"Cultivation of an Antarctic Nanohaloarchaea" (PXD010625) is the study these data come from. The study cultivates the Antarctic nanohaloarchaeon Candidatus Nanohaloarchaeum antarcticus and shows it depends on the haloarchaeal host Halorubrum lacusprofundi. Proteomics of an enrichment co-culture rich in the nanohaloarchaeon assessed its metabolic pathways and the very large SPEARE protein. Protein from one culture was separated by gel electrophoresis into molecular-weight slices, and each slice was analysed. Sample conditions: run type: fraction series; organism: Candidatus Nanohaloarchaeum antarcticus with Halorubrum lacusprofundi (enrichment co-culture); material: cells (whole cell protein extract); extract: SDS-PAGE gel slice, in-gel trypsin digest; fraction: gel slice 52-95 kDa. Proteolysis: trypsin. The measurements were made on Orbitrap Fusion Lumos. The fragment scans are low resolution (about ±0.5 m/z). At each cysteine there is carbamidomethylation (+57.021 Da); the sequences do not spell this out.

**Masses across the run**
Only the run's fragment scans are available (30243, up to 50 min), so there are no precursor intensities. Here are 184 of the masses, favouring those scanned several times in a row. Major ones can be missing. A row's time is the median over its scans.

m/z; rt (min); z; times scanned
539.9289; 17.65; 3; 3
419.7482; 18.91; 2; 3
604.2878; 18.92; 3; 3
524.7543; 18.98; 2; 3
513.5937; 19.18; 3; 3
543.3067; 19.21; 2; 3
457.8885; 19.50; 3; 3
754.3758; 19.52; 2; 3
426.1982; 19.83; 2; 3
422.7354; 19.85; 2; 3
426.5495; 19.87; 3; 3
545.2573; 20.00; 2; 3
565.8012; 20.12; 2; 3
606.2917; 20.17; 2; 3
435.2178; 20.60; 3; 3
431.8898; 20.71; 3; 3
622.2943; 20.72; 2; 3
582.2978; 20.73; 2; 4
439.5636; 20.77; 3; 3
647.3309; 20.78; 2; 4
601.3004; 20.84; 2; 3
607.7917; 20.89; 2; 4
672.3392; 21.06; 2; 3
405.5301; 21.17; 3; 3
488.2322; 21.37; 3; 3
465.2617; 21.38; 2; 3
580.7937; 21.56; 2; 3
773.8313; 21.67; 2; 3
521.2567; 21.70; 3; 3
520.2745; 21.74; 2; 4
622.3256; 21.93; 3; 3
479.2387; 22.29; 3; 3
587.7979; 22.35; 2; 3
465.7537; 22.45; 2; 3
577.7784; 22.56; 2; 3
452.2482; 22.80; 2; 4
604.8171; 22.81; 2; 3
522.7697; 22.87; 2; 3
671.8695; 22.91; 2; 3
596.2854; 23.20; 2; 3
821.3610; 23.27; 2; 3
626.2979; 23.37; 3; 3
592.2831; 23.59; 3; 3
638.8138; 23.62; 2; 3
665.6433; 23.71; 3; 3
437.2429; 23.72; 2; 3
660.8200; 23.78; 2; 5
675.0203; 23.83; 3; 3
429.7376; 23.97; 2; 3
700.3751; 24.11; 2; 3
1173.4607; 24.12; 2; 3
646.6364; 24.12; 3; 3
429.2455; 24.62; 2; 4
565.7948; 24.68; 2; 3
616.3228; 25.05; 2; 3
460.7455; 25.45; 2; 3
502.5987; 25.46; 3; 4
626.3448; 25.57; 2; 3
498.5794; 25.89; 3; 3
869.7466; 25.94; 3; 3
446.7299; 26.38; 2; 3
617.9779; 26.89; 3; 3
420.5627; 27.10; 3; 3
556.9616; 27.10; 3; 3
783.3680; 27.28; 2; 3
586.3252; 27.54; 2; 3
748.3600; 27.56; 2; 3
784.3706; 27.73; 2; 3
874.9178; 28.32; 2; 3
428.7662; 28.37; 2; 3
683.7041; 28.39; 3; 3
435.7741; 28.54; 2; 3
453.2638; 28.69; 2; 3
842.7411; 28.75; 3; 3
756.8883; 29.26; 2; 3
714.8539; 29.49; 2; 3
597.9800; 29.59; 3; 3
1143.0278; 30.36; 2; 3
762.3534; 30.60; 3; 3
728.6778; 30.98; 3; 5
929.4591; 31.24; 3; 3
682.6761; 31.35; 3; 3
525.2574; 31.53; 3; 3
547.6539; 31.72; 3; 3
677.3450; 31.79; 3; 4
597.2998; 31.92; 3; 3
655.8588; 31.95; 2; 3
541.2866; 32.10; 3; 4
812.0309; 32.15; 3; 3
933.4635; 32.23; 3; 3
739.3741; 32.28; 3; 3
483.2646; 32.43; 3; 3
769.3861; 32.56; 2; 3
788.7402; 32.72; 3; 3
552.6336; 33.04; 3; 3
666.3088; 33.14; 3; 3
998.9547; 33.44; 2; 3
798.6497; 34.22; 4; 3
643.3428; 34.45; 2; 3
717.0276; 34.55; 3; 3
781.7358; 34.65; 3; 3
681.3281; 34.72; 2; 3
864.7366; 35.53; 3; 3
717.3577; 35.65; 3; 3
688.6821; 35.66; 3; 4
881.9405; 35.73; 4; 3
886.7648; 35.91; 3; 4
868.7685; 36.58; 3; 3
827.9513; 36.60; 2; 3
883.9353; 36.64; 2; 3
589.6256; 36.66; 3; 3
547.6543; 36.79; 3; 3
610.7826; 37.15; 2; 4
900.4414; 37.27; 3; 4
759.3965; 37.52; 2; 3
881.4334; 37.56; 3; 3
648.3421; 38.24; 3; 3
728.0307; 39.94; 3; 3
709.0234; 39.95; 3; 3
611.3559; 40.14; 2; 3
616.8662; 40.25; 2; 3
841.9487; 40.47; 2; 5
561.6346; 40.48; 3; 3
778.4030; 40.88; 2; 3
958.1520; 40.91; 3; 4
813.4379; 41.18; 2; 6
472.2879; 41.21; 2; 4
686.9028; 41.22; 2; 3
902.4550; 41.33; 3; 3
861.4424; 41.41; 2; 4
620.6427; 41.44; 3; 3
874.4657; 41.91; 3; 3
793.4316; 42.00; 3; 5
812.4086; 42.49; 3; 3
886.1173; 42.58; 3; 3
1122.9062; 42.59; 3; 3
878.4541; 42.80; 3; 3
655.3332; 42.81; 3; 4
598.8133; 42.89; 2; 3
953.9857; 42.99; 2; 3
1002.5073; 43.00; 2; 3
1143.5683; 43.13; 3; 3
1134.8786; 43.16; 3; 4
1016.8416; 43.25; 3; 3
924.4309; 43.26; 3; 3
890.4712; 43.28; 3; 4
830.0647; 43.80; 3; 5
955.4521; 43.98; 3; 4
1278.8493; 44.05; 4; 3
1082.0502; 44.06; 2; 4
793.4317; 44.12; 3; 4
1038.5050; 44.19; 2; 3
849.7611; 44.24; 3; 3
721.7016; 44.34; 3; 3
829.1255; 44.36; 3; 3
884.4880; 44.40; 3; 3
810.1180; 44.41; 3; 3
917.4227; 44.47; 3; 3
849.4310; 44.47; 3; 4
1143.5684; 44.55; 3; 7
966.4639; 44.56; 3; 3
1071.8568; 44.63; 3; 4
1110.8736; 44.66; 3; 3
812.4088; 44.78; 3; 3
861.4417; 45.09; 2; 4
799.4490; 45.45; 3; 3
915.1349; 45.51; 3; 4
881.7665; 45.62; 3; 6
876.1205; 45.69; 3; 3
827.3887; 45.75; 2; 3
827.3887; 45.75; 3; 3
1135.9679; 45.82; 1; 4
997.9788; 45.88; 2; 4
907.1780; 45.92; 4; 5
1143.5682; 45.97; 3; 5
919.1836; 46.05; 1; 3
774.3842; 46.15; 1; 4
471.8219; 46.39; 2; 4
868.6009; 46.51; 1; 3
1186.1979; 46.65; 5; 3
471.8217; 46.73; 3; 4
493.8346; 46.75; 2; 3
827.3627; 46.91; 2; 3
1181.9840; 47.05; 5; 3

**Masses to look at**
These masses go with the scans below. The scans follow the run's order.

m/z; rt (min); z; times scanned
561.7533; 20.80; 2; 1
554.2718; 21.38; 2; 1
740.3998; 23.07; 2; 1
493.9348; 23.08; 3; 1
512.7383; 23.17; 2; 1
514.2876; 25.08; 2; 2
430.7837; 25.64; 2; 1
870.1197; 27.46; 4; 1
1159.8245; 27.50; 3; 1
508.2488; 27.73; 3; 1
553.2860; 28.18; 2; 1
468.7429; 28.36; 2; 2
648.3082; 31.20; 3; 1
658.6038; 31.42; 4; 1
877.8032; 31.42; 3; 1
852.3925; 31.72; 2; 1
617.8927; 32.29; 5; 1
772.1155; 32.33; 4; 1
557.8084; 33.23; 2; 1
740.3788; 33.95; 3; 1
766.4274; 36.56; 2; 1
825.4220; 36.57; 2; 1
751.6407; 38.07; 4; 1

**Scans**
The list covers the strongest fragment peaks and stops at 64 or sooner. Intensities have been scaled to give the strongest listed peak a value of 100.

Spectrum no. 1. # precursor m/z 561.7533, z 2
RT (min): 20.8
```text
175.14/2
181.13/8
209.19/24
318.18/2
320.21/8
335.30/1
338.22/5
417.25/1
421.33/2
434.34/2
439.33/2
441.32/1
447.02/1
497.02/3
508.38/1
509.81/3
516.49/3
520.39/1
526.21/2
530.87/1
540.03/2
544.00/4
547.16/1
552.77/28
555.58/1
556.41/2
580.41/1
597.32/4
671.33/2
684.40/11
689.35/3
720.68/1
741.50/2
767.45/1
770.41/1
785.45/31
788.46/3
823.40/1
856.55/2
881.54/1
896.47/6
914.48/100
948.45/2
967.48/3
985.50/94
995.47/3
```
What each peak is: 175.14 (y1), 181.13 (a2), 209.19 (b2), 318.18 (y2-NH3), 320.21 (b3-H2O), 338.22 (b3), 439.33 (b4), 526.21 (b5), 552.77 (parent-H2O^2), 597.32 (y4), 684.40 (y5), 689.35 (b6), 785.45 (y6), 788.46 (b7), 896.47 (y7-H2O), 914.48 (y7), 948.45 (b8), 967.48 (y8-H2O), 985.50 (y8)
Peptide matches:
1. HAETSYVCR, probability 99%

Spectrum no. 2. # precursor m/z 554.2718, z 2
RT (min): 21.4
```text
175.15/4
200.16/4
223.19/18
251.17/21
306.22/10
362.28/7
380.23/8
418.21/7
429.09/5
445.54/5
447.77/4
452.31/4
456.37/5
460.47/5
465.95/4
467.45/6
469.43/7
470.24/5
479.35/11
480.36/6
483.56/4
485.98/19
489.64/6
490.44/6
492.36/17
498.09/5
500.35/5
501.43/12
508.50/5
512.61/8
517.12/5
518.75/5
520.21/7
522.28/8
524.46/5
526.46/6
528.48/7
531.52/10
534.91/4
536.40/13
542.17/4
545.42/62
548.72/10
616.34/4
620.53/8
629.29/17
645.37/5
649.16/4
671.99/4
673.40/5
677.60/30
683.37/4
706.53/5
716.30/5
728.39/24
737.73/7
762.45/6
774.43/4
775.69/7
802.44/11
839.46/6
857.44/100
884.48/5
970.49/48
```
What each peak is: 175.15 (y1), 223.19 (a2), 251.17 (b2), 306.22 (y2), 362.28 (b3-H2O), 380.23 (b3), 418.21 (y3-NH3), 479.35 (b4), 485.98 (y8^2), 492.36 (y4), 545.42 (parent-H2O^2), 616.34 (b5), 629.29 (y5), 645.37 (a6), 673.40 (b6), 728.39 (y6), 774.43 (a7), 802.44 (b7), 839.46 (y7-H2O), 857.44 (y7), 970.49 (y8)
Peptide matches:
1. HLEVHGEMR, probability 99%

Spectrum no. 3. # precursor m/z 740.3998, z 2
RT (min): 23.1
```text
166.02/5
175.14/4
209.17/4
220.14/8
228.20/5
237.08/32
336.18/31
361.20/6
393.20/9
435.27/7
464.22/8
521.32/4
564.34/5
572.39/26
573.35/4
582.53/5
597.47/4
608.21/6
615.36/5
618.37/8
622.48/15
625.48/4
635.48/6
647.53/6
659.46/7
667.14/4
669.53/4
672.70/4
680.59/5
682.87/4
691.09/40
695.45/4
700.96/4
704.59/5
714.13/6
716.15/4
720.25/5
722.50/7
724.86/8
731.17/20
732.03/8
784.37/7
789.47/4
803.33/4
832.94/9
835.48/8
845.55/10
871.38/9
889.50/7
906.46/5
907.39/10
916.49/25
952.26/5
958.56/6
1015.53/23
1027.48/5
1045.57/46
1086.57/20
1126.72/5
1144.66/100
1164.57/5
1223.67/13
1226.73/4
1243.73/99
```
What each peak is: 175.14 (y1), 209.17 (a2), 220.14 (b2-NH3), 237.08 (b2), 336.18 (b3), 361.20 (y3), 435.27 (b4), 564.34 (b5), 618.37 (y5), 622.48 (y11^2), 635.48 (b6), 691.09 (y12^2), 845.55 (y7), 916.49 (y8), 1027.48 (y9-H2O), 1045.57 (y9), 1126.72 (y10-H2O), 1144.66 (y10), 1226.73 (y11-NH3), 1243.73 (y11)
Peptide matches:
1. VHVVEANLKEGER, probability 99%

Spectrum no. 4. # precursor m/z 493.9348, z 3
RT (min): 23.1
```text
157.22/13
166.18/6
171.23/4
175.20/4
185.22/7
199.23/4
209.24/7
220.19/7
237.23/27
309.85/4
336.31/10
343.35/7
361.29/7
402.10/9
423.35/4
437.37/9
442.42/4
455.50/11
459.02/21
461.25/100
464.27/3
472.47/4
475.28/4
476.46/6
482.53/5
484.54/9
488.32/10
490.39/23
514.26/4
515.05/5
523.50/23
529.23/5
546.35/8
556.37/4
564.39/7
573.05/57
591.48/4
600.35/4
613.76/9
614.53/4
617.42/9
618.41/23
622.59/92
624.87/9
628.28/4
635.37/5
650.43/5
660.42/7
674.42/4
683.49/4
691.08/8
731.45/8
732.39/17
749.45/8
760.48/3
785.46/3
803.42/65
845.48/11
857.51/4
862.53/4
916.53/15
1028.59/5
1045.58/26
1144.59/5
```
Same neutral mass as scan 3, at another charge and at about the same time. The peaks in common include that scan's y3, y5, y7, y8, y9, y10, y11^2 and y12^2.
What each peak is: 157.22 (y1-H2O), 175.20 (y1), 209.24 (a2), 237.23 (b2), 336.31 (b3), 361.29 (y3), 459.02 (y8^2), 461.25 (y12^3), 488.32 (parent-H2O^3), 490.39 (y4), 523.50 (y9^2), 546.35 (b5-H2O), 564.39 (b5), 573.05 (y10^2), 600.35 (y5-H2O), 617.42 (b6-H2O), 618.41 (y5), 622.59 (y11^2), 635.37 (b6), 691.08 (y12^2), 732.39 (b7-NH3), 749.45 (b7), 845.48 (y7), 862.53 (b8), 916.53 (y8), 1028.59 (y9-NH3), 1045.58 (y9), 1144.59 (y10)
Peptide matches:
1. VHVVEANLKEGER, probability 99%

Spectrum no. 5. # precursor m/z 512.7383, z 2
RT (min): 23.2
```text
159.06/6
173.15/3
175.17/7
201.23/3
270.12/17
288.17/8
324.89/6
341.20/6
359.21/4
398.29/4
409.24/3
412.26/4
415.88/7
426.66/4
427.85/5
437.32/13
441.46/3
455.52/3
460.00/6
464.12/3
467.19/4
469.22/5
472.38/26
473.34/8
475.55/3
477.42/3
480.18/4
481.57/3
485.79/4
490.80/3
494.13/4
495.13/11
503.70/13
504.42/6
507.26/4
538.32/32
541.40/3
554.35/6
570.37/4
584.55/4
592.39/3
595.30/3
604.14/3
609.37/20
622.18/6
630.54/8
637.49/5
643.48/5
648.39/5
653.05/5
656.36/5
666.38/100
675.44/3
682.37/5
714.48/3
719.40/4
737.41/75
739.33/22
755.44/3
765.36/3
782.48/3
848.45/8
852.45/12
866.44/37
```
What each peak is: 159.06 (b2), 175.17 (y1), 270.12 (b3-H2O), 288.17 (b3), 341.20 (b4-H2O), 359.21 (b4), 398.29 (b5-H2O), 437.32 (y3), 469.22 (b6-H2O), 503.70 (parent-H2O^2), 538.32 (y4), 570.37 (b7-H2O), 609.37 (y5), 648.39 (y6-H2O), 666.38 (y6), 719.40 (y7-H2O), 737.41 (y7), 848.45 (y8-H2O), 866.44 (y8)
Peptide matches:
1. GTEAGATFDR, probability 99%

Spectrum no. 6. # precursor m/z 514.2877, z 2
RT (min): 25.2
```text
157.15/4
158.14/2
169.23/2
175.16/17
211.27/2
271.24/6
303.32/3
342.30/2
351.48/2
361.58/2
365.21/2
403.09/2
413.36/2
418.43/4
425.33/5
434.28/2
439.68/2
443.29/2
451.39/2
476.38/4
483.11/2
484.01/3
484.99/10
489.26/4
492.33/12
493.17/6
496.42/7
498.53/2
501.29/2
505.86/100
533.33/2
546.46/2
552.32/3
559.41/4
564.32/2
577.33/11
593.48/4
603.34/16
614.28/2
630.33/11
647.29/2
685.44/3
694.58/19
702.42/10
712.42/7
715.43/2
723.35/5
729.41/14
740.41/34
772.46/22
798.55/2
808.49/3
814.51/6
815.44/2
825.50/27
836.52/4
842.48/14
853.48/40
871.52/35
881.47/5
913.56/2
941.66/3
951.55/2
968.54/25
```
What each peak is: 157.15 (y1-H2O), 175.16 (y1), 271.24 (y2-NH3), 434.28 (y3-NH3), 451.39 (y3), 476.38 (b4), 552.32 (y4), 559.41 (b5-H2O), 577.33 (b5), 712.42 (a6), 715.43 (y5), 723.35 (b6-NH3), 740.41 (b6), 772.46 (y6), 825.50 (a7), 836.52 (b7-NH3), 853.48 (b7), 871.52 (y7)
Peptide matches:
1. RVGYTYLR, probability 99%

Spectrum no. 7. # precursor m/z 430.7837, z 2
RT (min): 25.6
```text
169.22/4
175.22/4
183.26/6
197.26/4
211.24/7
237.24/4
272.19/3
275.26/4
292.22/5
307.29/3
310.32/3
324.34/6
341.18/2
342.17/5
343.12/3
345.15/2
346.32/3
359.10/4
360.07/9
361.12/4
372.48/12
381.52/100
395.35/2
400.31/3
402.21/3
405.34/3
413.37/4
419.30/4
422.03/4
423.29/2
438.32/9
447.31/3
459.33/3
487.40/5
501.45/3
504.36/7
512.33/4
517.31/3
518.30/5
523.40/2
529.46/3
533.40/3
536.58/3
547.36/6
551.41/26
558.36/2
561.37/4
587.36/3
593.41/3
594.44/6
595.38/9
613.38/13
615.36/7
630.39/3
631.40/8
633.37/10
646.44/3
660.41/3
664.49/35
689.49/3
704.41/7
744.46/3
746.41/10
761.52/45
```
What each peak is: 169.22 (a2), 197.26 (b2), 275.26 (y2), 292.22 (b3-H2O), 310.32 (b3), 381.52 (y6^2), 405.34 (b4-H2O), 423.29 (b4), 438.32 (y3), 551.41 (y4), 664.49 (y5), 761.52 (y6)
Peptide matches:
1. VPLLYKK, probability 80%

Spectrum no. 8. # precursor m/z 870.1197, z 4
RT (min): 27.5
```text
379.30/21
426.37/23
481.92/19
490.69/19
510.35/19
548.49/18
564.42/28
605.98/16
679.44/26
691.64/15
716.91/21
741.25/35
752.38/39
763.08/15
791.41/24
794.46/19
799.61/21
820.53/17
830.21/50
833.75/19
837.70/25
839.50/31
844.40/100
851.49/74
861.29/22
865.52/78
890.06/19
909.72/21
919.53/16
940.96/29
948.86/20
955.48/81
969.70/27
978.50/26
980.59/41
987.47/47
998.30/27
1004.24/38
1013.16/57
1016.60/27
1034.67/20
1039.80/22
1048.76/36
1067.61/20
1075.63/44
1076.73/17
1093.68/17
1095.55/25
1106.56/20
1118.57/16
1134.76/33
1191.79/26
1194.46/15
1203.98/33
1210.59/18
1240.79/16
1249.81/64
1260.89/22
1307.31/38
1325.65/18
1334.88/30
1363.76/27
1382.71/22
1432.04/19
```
What each peak is: 379.30 (y3), 426.37 (y8^2), 548.49 (y10^2), 564.42 (y5), 679.44 (y6), 752.38 (b7), 794.46 (y7), 799.61 (y16^2), 851.49 (y8), 865.52 (b8), 909.72 (y26^3), 940.96 (b17^2), 955.48 (y27^3), 969.70 (b18^2), 978.50 (b9), 980.59 (y9), 987.47 (y28^3), 1004.24 (b19-H2O^2), 1013.16 (b19^2), 1016.60 (y29^3), 1048.76 (b20^2), 1095.55 (y10), 1134.76 (b22^2), 1194.46 (b11), 1210.59 (y11), 1240.79 (b24-H2O^2), 1249.81 (b24^2), 1307.31 (y25^2), 1325.65 (y12), 1363.76 (y26^2), 1382.71 (y13)
Peptide matches:
1. [+42.0106]-SADDSPHILSEQARDTDGSAGDDDEGDDGKGFR, probability 99%

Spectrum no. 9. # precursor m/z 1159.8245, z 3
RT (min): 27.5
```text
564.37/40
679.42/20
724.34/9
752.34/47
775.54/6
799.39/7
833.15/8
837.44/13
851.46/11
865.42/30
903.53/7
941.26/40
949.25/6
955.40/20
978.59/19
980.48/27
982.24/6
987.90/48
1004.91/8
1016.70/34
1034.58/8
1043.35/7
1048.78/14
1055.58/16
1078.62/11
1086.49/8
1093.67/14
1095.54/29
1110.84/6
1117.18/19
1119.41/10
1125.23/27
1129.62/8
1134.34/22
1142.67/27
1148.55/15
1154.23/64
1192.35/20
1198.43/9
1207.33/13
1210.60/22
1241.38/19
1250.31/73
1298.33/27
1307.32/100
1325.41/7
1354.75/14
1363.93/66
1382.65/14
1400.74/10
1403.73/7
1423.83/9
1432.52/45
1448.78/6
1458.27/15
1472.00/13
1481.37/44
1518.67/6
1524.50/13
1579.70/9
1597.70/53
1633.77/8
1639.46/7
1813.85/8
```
The same neutral mass as scan 8, in a different charge state and at about the same time. Recurring here: that scan's y11, y13, y16^2, y25^2, y26^2, y27^3, y28^3 and y29^3.
What each peak is: 564.37 (y5), 679.42 (y6), 724.34 (a7), 752.34 (b7), 775.54 (b14^2), 799.39 (y16^2), 833.15 (b15^2), 837.44 (a8), 851.46 (y8), 865.42 (b8), 941.26 (b17^2), 955.40 (y27^3), 978.59 (b9), 980.48 (y9), 987.90 (y28^3), 1016.70 (y29^3), 1043.35 (y20^2), 1048.78 (b20^2), 1078.62 (y21^2), 1095.54 (y10), 1117.18 (y32^3), 1142.67 (y22^2), 1154.23 (parent-H2O^3), 1192.35 (b23^2), 1207.33 (y23^2), 1210.60 (y11), 1298.33 (y25-H2O^2), 1307.32 (y25^2), 1354.75 (y26-H2O^2), 1363.93 (y26^2), 1382.65 (y13), 1432.52 (y27^2), 1448.78 (b28-H2O^2), 1524.50 (y29^2), 1579.70 (y16-H2O), 1597.70 (y16), 1639.46 (y31^2), 1813.85 (y18)
Peptide matches:
1. [+42.0106]-SADDSPHILSEQARDTDGSAGDDDEGDDGKGFR, probability 99%

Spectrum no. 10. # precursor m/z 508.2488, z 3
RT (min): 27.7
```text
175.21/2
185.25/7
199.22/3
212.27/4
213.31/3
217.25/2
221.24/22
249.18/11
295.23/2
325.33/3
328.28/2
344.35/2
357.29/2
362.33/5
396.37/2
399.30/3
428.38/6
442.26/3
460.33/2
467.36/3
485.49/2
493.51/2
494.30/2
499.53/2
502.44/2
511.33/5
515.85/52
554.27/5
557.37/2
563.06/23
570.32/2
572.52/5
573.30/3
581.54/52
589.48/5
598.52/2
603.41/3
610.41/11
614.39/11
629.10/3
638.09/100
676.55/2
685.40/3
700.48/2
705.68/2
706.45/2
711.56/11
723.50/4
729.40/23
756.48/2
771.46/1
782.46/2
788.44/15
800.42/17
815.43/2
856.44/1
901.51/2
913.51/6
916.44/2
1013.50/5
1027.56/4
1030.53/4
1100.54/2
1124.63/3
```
What each peak is: 175.21 (y1), 221.24 (a2), 249.18 (b2), 362.33 (b3), 442.26 (y3-H2O), 460.33 (y3), 467.36 (y7^2), 515.85 (y8^2), 581.54 (y9^2), 589.48 (y4), 610.41 (b10^2), 638.09 (y10^2), 711.56 (y11^2), 1030.53 (y8)
Peptide matches:
1. TFIMPTQDERER, probability 99%

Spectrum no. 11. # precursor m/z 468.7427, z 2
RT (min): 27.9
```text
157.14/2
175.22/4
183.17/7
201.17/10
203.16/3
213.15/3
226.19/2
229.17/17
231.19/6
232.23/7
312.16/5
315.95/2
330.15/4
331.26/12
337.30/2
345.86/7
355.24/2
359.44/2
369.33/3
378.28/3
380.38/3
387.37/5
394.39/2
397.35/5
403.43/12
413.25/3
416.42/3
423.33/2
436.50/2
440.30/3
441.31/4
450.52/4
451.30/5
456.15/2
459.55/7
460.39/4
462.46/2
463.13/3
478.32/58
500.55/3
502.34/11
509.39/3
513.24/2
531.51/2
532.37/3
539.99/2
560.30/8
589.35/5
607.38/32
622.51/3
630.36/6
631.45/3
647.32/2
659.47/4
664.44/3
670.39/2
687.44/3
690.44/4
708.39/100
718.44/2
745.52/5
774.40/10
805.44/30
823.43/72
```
What each peak is: 157.14 (y1-H2O), 175.22 (y1), 201.17 (a2), 229.17 (b2), 232.23 (y2), 312.16 (b3-H2O), 330.15 (b3), 331.26 (y3), 403.43 (y7-H2O^2), 441.31 (b4-H2O), 478.32 (y4), 589.35 (y5-H2O), 607.38 (y5), 687.44 (b6-H2O), 690.44 (y6-H2O), 708.39 (y6), 805.44 (y7-H2O), 823.43 (y7)
Peptide matches:
1. LDTEFVGR, probability 99%

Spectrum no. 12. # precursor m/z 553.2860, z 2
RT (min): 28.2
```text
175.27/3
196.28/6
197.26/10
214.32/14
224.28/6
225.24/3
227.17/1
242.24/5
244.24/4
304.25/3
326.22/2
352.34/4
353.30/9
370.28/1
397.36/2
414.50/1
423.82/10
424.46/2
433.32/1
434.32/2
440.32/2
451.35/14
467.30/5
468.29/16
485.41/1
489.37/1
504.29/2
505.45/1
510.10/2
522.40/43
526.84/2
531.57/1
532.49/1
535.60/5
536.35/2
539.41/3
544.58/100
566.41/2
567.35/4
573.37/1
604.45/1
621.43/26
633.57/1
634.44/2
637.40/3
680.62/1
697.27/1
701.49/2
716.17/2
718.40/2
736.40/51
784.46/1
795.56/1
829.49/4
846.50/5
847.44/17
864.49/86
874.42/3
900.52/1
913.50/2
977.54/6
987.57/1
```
What each peak is: 175.27 (y1), 214.32 (a2), 224.28 (b2-H2O), 242.24 (b2), 304.25 (y2), 352.34 (b3-H2O), 353.30 (b3-NH3), 423.82 (y7-H2O^2), 451.35 (y3), 467.30 (b4-H2O), 468.29 (b4-NH3), 522.40 (y4), 544.58 (parent-H2O^2), 566.41 (b5-H2O), 567.35 (b5-NH3), 621.43 (y5), 637.40 (b6-H2O), 736.40 (y6), 846.50 (y7-H2O), 847.44 (y7-NH3), 864.49 (y7), 977.54 (y8)
Peptide matches:
1. QIQDVAFER, probability 99%

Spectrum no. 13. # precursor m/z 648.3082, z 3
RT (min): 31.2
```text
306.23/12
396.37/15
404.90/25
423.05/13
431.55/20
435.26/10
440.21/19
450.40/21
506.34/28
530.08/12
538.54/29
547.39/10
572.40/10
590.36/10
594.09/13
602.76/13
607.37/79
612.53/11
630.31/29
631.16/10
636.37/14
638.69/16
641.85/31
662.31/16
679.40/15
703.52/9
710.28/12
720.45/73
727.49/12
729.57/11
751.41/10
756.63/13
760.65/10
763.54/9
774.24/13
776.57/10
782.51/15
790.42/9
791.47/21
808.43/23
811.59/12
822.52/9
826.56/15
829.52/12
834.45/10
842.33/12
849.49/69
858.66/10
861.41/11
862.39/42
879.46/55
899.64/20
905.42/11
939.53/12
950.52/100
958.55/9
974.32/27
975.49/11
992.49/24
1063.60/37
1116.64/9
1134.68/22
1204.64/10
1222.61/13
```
What each peak is: 306.23 (y2), 404.90 (b7^2), 435.26 (y3), 440.21 (b8^2), 506.34 (y4), 547.39 (b10^2), 590.36 (y5-NH3), 607.37 (y5), 662.31 (b6-NH3), 679.40 (b6), 720.45 (y6), 790.42 (b7-H2O), 808.43 (b7), 849.49 (y7), 861.41 (b8-H2O), 879.46 (b8), 950.52 (y8), 992.49 (b9), 1063.60 (y9), 1134.68 (y10), 1204.64 (b11-H2O), 1222.61 (b11)
Peptide matches:
1. QHGNNQEALTEITAEMR selected as M+1, probability 99%

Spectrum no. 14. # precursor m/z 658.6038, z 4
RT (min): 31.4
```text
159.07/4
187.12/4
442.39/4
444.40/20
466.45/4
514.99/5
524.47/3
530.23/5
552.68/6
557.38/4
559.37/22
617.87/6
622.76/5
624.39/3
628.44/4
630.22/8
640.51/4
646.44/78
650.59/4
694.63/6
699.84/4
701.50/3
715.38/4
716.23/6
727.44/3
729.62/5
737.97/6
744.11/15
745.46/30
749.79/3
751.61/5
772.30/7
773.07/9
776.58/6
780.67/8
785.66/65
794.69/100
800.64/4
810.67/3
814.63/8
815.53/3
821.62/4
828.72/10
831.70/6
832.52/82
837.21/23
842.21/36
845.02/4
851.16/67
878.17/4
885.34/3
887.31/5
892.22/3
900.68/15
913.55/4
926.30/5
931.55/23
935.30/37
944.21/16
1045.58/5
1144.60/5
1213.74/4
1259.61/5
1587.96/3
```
What each peak is: 442.39 (b4), 444.40 (y4), 466.45 (y9^2), 557.38 (b5), 559.37 (y5), 646.44 (y6), 727.44 (y7-H2O), 744.11 (b14^2), 745.46 (y7), 785.66 (b15-H2O^2), 794.69 (b15^2), 828.72 (y16-NH3^2), 832.52 (y8), 837.21 (y16^2), 842.21 (b16-H2O^2), 851.16 (b16^2), 900.68 (b17^2), 913.55 (y9-H2O), 931.55 (y9), 935.30 (b18-H2O^2), 944.21 (b18^2), 1259.61 (y24^2), 1587.96 (b15)
Peptide matches:
1. ISKLDVSSEARNEGTIVSVSDGIVR, probability 99%

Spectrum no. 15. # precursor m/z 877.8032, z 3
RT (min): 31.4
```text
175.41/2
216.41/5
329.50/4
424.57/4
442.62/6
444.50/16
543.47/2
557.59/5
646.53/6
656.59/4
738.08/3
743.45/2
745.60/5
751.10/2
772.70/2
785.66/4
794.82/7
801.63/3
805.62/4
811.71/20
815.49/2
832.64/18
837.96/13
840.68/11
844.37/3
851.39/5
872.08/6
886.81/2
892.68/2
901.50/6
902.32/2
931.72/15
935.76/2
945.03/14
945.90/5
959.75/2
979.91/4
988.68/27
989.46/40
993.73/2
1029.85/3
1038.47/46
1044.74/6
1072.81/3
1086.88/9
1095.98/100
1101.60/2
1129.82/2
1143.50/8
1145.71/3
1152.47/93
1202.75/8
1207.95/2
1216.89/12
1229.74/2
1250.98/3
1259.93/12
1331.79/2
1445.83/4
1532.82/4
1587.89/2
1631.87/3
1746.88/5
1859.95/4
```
The same neutral mass as scan 14, in a different charge state and at about the same time. Shared peaks include scan 14's b15^2, b16^2, y4, y6, y7, y8, y9 and y24^2.
What each peak is: 329.50 (b3), 424.57 (b4-H2O), 442.62 (b4), 444.50 (y4), 557.59 (b5), 646.53 (y6), 656.59 (b6), 745.60 (y7), 785.66 (b15-H2O^2), 794.82 (b15^2), 801.63 (y15^2), 832.64 (y8), 851.39 (b16^2), 872.08 (parent-H2O^3), 901.50 (y17^2), 931.72 (y9), 945.03 (y18^2), 959.75 (b9), 979.91 (y19-H2O^2), 988.68 (y19^2), 1038.47 (y20^2), 1044.74 (y10), 1086.88 (y21-H2O^2), 1095.98 (y21^2), 1143.50 (y22-H2O^2), 1145.71 (y11), 1152.47 (y22^2), 1202.75 (y12), 1250.98 (y24-H2O^2), 1259.93 (y24^2), 1331.79 (y13), 1445.83 (y14), 1587.89 (b15)
Peptide matches:
1. ISKLDVSSEARNEGTIVSVSDGIVR, probability 99%

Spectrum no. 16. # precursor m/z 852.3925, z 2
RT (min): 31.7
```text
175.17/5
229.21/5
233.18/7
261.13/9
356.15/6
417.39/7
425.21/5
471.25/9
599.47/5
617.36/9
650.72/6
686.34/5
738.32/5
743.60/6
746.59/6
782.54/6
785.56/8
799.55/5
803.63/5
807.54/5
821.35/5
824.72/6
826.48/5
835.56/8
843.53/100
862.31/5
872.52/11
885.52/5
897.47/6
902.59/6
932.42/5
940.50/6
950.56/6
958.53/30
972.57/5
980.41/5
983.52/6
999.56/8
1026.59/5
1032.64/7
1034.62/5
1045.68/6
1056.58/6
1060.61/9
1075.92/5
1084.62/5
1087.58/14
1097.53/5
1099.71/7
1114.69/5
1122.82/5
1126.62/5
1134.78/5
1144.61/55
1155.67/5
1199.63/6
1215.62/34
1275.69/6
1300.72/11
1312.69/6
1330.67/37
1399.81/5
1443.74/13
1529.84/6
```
What each peak is: 175.17 (y1), 233.18 (a2), 261.13 (b2), 356.15 (b3-H2O), 417.39 (y3), 471.25 (b4-H2O), 617.36 (b6 or y5), 746.59 (y6), 826.48 (y7-NH3), 958.53 (y8), 1087.58 (y9), 1126.62 (y10-H2O), 1144.61 (y10), 1215.62 (y11), 1312.69 (y12-H2O), 1330.67 (y12), 1443.74 (y13), 1529.84 (b14)
Peptide matches:
1. EMLDAGEDPETVIER, probability 99%

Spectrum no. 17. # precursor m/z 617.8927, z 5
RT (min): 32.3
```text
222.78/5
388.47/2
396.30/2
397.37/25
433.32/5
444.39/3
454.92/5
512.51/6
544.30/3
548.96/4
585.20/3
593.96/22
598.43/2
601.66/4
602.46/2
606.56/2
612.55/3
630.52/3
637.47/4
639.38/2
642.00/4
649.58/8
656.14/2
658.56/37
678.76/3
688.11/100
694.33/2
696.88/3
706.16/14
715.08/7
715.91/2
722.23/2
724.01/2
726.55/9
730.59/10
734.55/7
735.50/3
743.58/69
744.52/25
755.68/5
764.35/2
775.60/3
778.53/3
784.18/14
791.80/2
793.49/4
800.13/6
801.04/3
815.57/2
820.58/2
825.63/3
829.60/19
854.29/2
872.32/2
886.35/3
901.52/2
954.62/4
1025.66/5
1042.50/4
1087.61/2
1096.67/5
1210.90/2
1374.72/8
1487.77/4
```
What each peak is: 222.78 (y3^2), 397.37 (y6^2), 444.39 (y3), 454.92 (y7^2), 512.51 (y8^2), 548.96 (b9^2), 593.96 (y9^2), 630.52 (b10^2), 658.56 (y10^2), 688.11 (b11^2 or y17^3), 706.16 (y11-H2O^2), 715.08 (y11^2), 734.55 (y12-H2O^2), 743.58 (y12^2), 775.60 (y6-H2O), 793.49 (y6), 800.13 (y13^2), 829.60 (b14^2), 886.35 (b15^2), 1025.66 (b8), 1096.67 (b9), 1374.72 (b11), 1487.77 (b12)
Peptide matches:
1. TADWHEREAYDLIGIEYDDHPDLRR, probability 99%

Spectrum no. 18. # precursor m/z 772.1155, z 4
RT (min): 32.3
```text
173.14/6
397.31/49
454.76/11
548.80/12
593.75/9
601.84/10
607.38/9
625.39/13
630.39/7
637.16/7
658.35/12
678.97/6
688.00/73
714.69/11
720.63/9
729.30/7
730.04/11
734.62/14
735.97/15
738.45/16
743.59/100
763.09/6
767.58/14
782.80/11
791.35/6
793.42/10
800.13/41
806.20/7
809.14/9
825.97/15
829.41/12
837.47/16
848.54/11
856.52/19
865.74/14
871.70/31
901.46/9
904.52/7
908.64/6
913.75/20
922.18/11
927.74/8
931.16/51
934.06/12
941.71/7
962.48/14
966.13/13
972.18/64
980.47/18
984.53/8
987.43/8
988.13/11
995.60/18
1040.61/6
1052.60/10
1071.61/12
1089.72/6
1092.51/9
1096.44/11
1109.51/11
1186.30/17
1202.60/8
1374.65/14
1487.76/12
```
The same neutral mass as scan 17, in a different charge state and at about the same time. Shared peaks include scan 17's b12, b14^2, y6, y6^2, y7^2, y9^2, y12^2 and y13^2.
What each peak is: 173.14 (b2), 397.31 (y6^2), 454.76 (y7^2), 548.80 (b9^2), 593.75 (y9^2), 630.39 (b10^2), 658.35 (y10^2 or y16-H2O^3), 688.00 (b11^2 or y17^3), 734.62 (y12-H2O^2), 743.59 (y12^2), 782.80 (y19^3), 793.42 (y6), 800.13 (y13^2), 825.97 (y20^3), 829.41 (b14^2), 856.52 (y14^2), 871.70 (y21^3), 908.64 (y7), 941.71 (b16-H2O^2), 972.18 (y23^3), 995.60 (y16^2 or y24^3), 1089.72 (b18^2), 1096.44 (b9), 1374.65 (b11), 1487.76 (b12)
Peptide matches:
1. TADWHEREAYDLIGIEYDDHPDLRR, probability 99%

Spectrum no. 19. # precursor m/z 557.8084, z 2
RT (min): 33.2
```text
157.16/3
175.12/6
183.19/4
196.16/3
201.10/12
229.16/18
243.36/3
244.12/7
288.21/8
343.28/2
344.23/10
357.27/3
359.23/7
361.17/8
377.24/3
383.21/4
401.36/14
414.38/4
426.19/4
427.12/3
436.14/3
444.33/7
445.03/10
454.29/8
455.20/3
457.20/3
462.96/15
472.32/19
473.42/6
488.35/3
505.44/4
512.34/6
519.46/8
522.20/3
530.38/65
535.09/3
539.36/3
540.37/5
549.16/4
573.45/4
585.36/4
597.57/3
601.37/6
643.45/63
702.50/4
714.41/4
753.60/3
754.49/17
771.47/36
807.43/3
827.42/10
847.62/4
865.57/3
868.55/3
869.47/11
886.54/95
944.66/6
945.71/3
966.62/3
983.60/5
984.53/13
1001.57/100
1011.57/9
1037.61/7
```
What each peak is: 157.16 (y1-H2O), 175.12 (y1), 201.10 (a2), 229.16 (b2), 288.21 (y2), 344.23 (b3), 401.36 (y3), 454.29 (b4-H2O), 472.32 (b4), 473.42 (b4+i), 512.34 (y4-H2O), 530.38 (y4), 585.36 (b5), 643.45 (y5), 714.41 (b6), 753.60 (y6-H2O), 754.49 (y6-NH3), 771.47 (y6), 827.42 (b7), 868.55 (y7-H2O), 869.47 (y7-NH3), 886.54 (y7), 983.60 (y8-H2O), 984.53 (y8-NH3), 1001.57 (y8)
Peptide matches:
1. LDDQIELLR, probability 99%

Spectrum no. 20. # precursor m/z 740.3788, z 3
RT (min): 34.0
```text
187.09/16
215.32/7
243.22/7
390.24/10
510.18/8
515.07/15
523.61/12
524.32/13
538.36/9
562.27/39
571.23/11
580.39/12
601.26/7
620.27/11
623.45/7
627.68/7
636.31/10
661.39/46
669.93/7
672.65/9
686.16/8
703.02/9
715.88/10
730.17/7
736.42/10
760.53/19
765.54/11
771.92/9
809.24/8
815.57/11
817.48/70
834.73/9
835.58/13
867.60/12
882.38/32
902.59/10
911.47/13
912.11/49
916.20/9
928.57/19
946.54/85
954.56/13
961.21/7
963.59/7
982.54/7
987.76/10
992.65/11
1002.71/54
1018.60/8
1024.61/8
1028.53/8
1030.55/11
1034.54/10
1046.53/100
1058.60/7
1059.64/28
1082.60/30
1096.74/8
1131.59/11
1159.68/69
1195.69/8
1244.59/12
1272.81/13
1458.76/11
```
What each peak is: 215.32 (b2), 390.24 (y4), 562.27 (y6), 580.39 (b11^2), 661.39 (y7), 730.17 (b14^2), 760.53 (y8), 817.48 (y9), 928.57 (y10-H2O), 946.54 (y10), 1002.71 (y20^2), 1028.53 (b10-H2O), 1046.53 (b10), 1059.64 (y11), 1159.68 (b11), 1272.81 (b12), 1458.76 (b14)
Peptide matches:
1. TISGRDGETEILEGVVGDATAK selected as M+1, probability 99%

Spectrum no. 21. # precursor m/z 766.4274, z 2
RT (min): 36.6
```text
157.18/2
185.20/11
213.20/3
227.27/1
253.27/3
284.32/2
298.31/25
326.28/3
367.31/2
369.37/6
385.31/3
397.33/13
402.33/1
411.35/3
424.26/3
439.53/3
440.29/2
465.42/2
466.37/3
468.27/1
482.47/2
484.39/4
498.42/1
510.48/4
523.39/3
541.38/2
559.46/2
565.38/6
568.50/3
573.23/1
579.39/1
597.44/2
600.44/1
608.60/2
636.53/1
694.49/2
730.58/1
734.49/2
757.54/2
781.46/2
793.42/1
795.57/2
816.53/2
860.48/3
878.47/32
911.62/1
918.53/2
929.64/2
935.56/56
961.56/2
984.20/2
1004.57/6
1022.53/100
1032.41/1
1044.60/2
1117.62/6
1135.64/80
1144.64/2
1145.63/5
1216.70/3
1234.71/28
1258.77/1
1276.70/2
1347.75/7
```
What each peak is: 185.20 (b2), 298.31 (b3), 369.37 (a4), 385.31 (y3-NH3), 397.33 (b4), 402.33 (y3), 482.47 (a5), 510.48 (b5), 565.38 (y4), 568.50 (y10^2), 694.49 (y5), 757.54 (parent-H2O^2), 781.46 (y6), 860.48 (y7-H2O), 878.47 (y7), 918.53 (y8-NH3), 935.56 (y8), 1004.57 (y9-H2O), 1022.53 (y9), 1117.62 (y10-H2O), 1135.64 (y10), 1216.70 (y11-H2O), 1234.71 (y11), 1347.75 (y12)
Peptide matches:
1. ALLVLSGPSEYLNR, probability 99%

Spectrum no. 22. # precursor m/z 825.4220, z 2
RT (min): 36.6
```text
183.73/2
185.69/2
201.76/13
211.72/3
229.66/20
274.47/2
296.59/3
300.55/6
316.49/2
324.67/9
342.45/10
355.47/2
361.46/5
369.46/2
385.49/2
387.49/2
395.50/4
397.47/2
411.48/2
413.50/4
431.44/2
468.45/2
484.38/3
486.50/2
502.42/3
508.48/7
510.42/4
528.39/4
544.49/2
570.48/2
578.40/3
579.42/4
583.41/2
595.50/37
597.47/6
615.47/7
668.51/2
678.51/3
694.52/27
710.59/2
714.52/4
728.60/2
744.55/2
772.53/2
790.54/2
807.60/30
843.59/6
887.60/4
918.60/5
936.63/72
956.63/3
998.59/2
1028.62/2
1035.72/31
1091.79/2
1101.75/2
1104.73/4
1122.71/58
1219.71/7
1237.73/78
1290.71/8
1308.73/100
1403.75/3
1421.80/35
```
What each peak is: 342.45 (b3), 361.46 (y3), 413.50 (b4), 508.48 (y4), 510.42 (b5-H2O), 528.39 (b5), 578.40 (y5-NH3), 595.50 (y5), 597.47 (b6-H2O), 615.47 (b6), 694.52 (y6), 714.52 (b7), 807.60 (y7), 843.59 (b8), 918.60 (y8-H2O), 936.63 (y8), 956.63 (b9), 1035.72 (y9), 1104.73 (y10-H2O), 1122.71 (y10), 1219.71 (y11-H2O), 1237.73 (y11), 1290.71 (y12-H2O), 1308.73 (y12), 1421.80 (y13)
Peptide matches:
1. EVIADSVELVSFGER, probability 99%

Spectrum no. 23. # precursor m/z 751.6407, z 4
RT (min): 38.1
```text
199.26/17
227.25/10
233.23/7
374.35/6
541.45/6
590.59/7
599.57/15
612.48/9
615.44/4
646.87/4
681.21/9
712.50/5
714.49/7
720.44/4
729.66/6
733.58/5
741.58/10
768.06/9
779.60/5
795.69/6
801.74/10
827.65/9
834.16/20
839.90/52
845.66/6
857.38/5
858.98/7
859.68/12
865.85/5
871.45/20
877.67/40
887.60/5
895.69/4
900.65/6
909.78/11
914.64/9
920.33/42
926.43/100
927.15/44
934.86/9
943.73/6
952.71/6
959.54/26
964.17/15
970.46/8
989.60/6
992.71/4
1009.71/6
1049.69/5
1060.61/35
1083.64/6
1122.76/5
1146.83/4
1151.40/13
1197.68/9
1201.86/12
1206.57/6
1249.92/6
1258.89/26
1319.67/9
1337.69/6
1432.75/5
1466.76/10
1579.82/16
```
What each peak is: 199.26 (a2), 227.25 (b2), 374.35 (b3), 541.45 (y5), 599.57 (y11^2), 612.48 (y6), 720.44 (y13^2), 741.58 (y7), 768.06 (y21^3), 801.74 (y22^3), 839.90 (y23^3), 871.45 (y24-H2O^3 or y24-NH3^3), 920.33 (y25-H2O^3), 926.43 (y25^3), 934.86 (y17^2), 959.54 (y9), 964.17 (y26^3), 992.71 (y18^2), 1060.61 (y10), 1151.40 (y21^2), 1197.68 (y11), 1201.86 (y22^2), 1258.89 (y23^2)
Peptide matches:
1. IIFINTGFLDRTGDEIHTSMEAGPVIR selected as M+1, probability 98%

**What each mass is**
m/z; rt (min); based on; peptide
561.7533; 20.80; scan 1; HAETSYVCR
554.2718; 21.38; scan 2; HLEVHGEMR
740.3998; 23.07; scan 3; VHVVEANLKEGER
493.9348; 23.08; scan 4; VHVVEANLKEGER
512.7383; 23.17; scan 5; GTEAGATFDR
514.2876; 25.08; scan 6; RVGYTYLR
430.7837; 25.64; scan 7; VPLLYKK (uncertain)
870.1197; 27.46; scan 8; [+42.0106]-SADDSPHILSEQARDTDGSAGDDDEGDDGKGFR
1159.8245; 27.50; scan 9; [+42.0106]-SADDSPHILSEQARDTDGSAGDDDEGDDGKGFR
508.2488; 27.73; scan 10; TFIMPTQDERER
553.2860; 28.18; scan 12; QIQDVAFER
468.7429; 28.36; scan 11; LDTEFVGR
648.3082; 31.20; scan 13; QHGNNQEALTEITAEMR selected as M+1
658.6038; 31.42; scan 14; ISKLDVSSEARNEGTIVSVSDGIVR
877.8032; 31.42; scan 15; ISKLDVSSEARNEGTIVSVSDGIVR
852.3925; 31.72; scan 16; EMLDAGEDPETVIER
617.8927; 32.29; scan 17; TADWHEREAYDLIGIEYDDHPDLRR
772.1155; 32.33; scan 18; TADWHEREAYDLIGIEYDDHPDLRR
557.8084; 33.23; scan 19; LDDQIELLR
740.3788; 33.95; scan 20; TISGRDGETEILEGVVGDATAK selected as M+1
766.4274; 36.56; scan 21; ALLVLSGPSEYLNR
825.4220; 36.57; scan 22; EVIADSVELVSFGER
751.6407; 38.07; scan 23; IIFINTGFLDRTGDEIHTSMEAGPVIR selected as M+1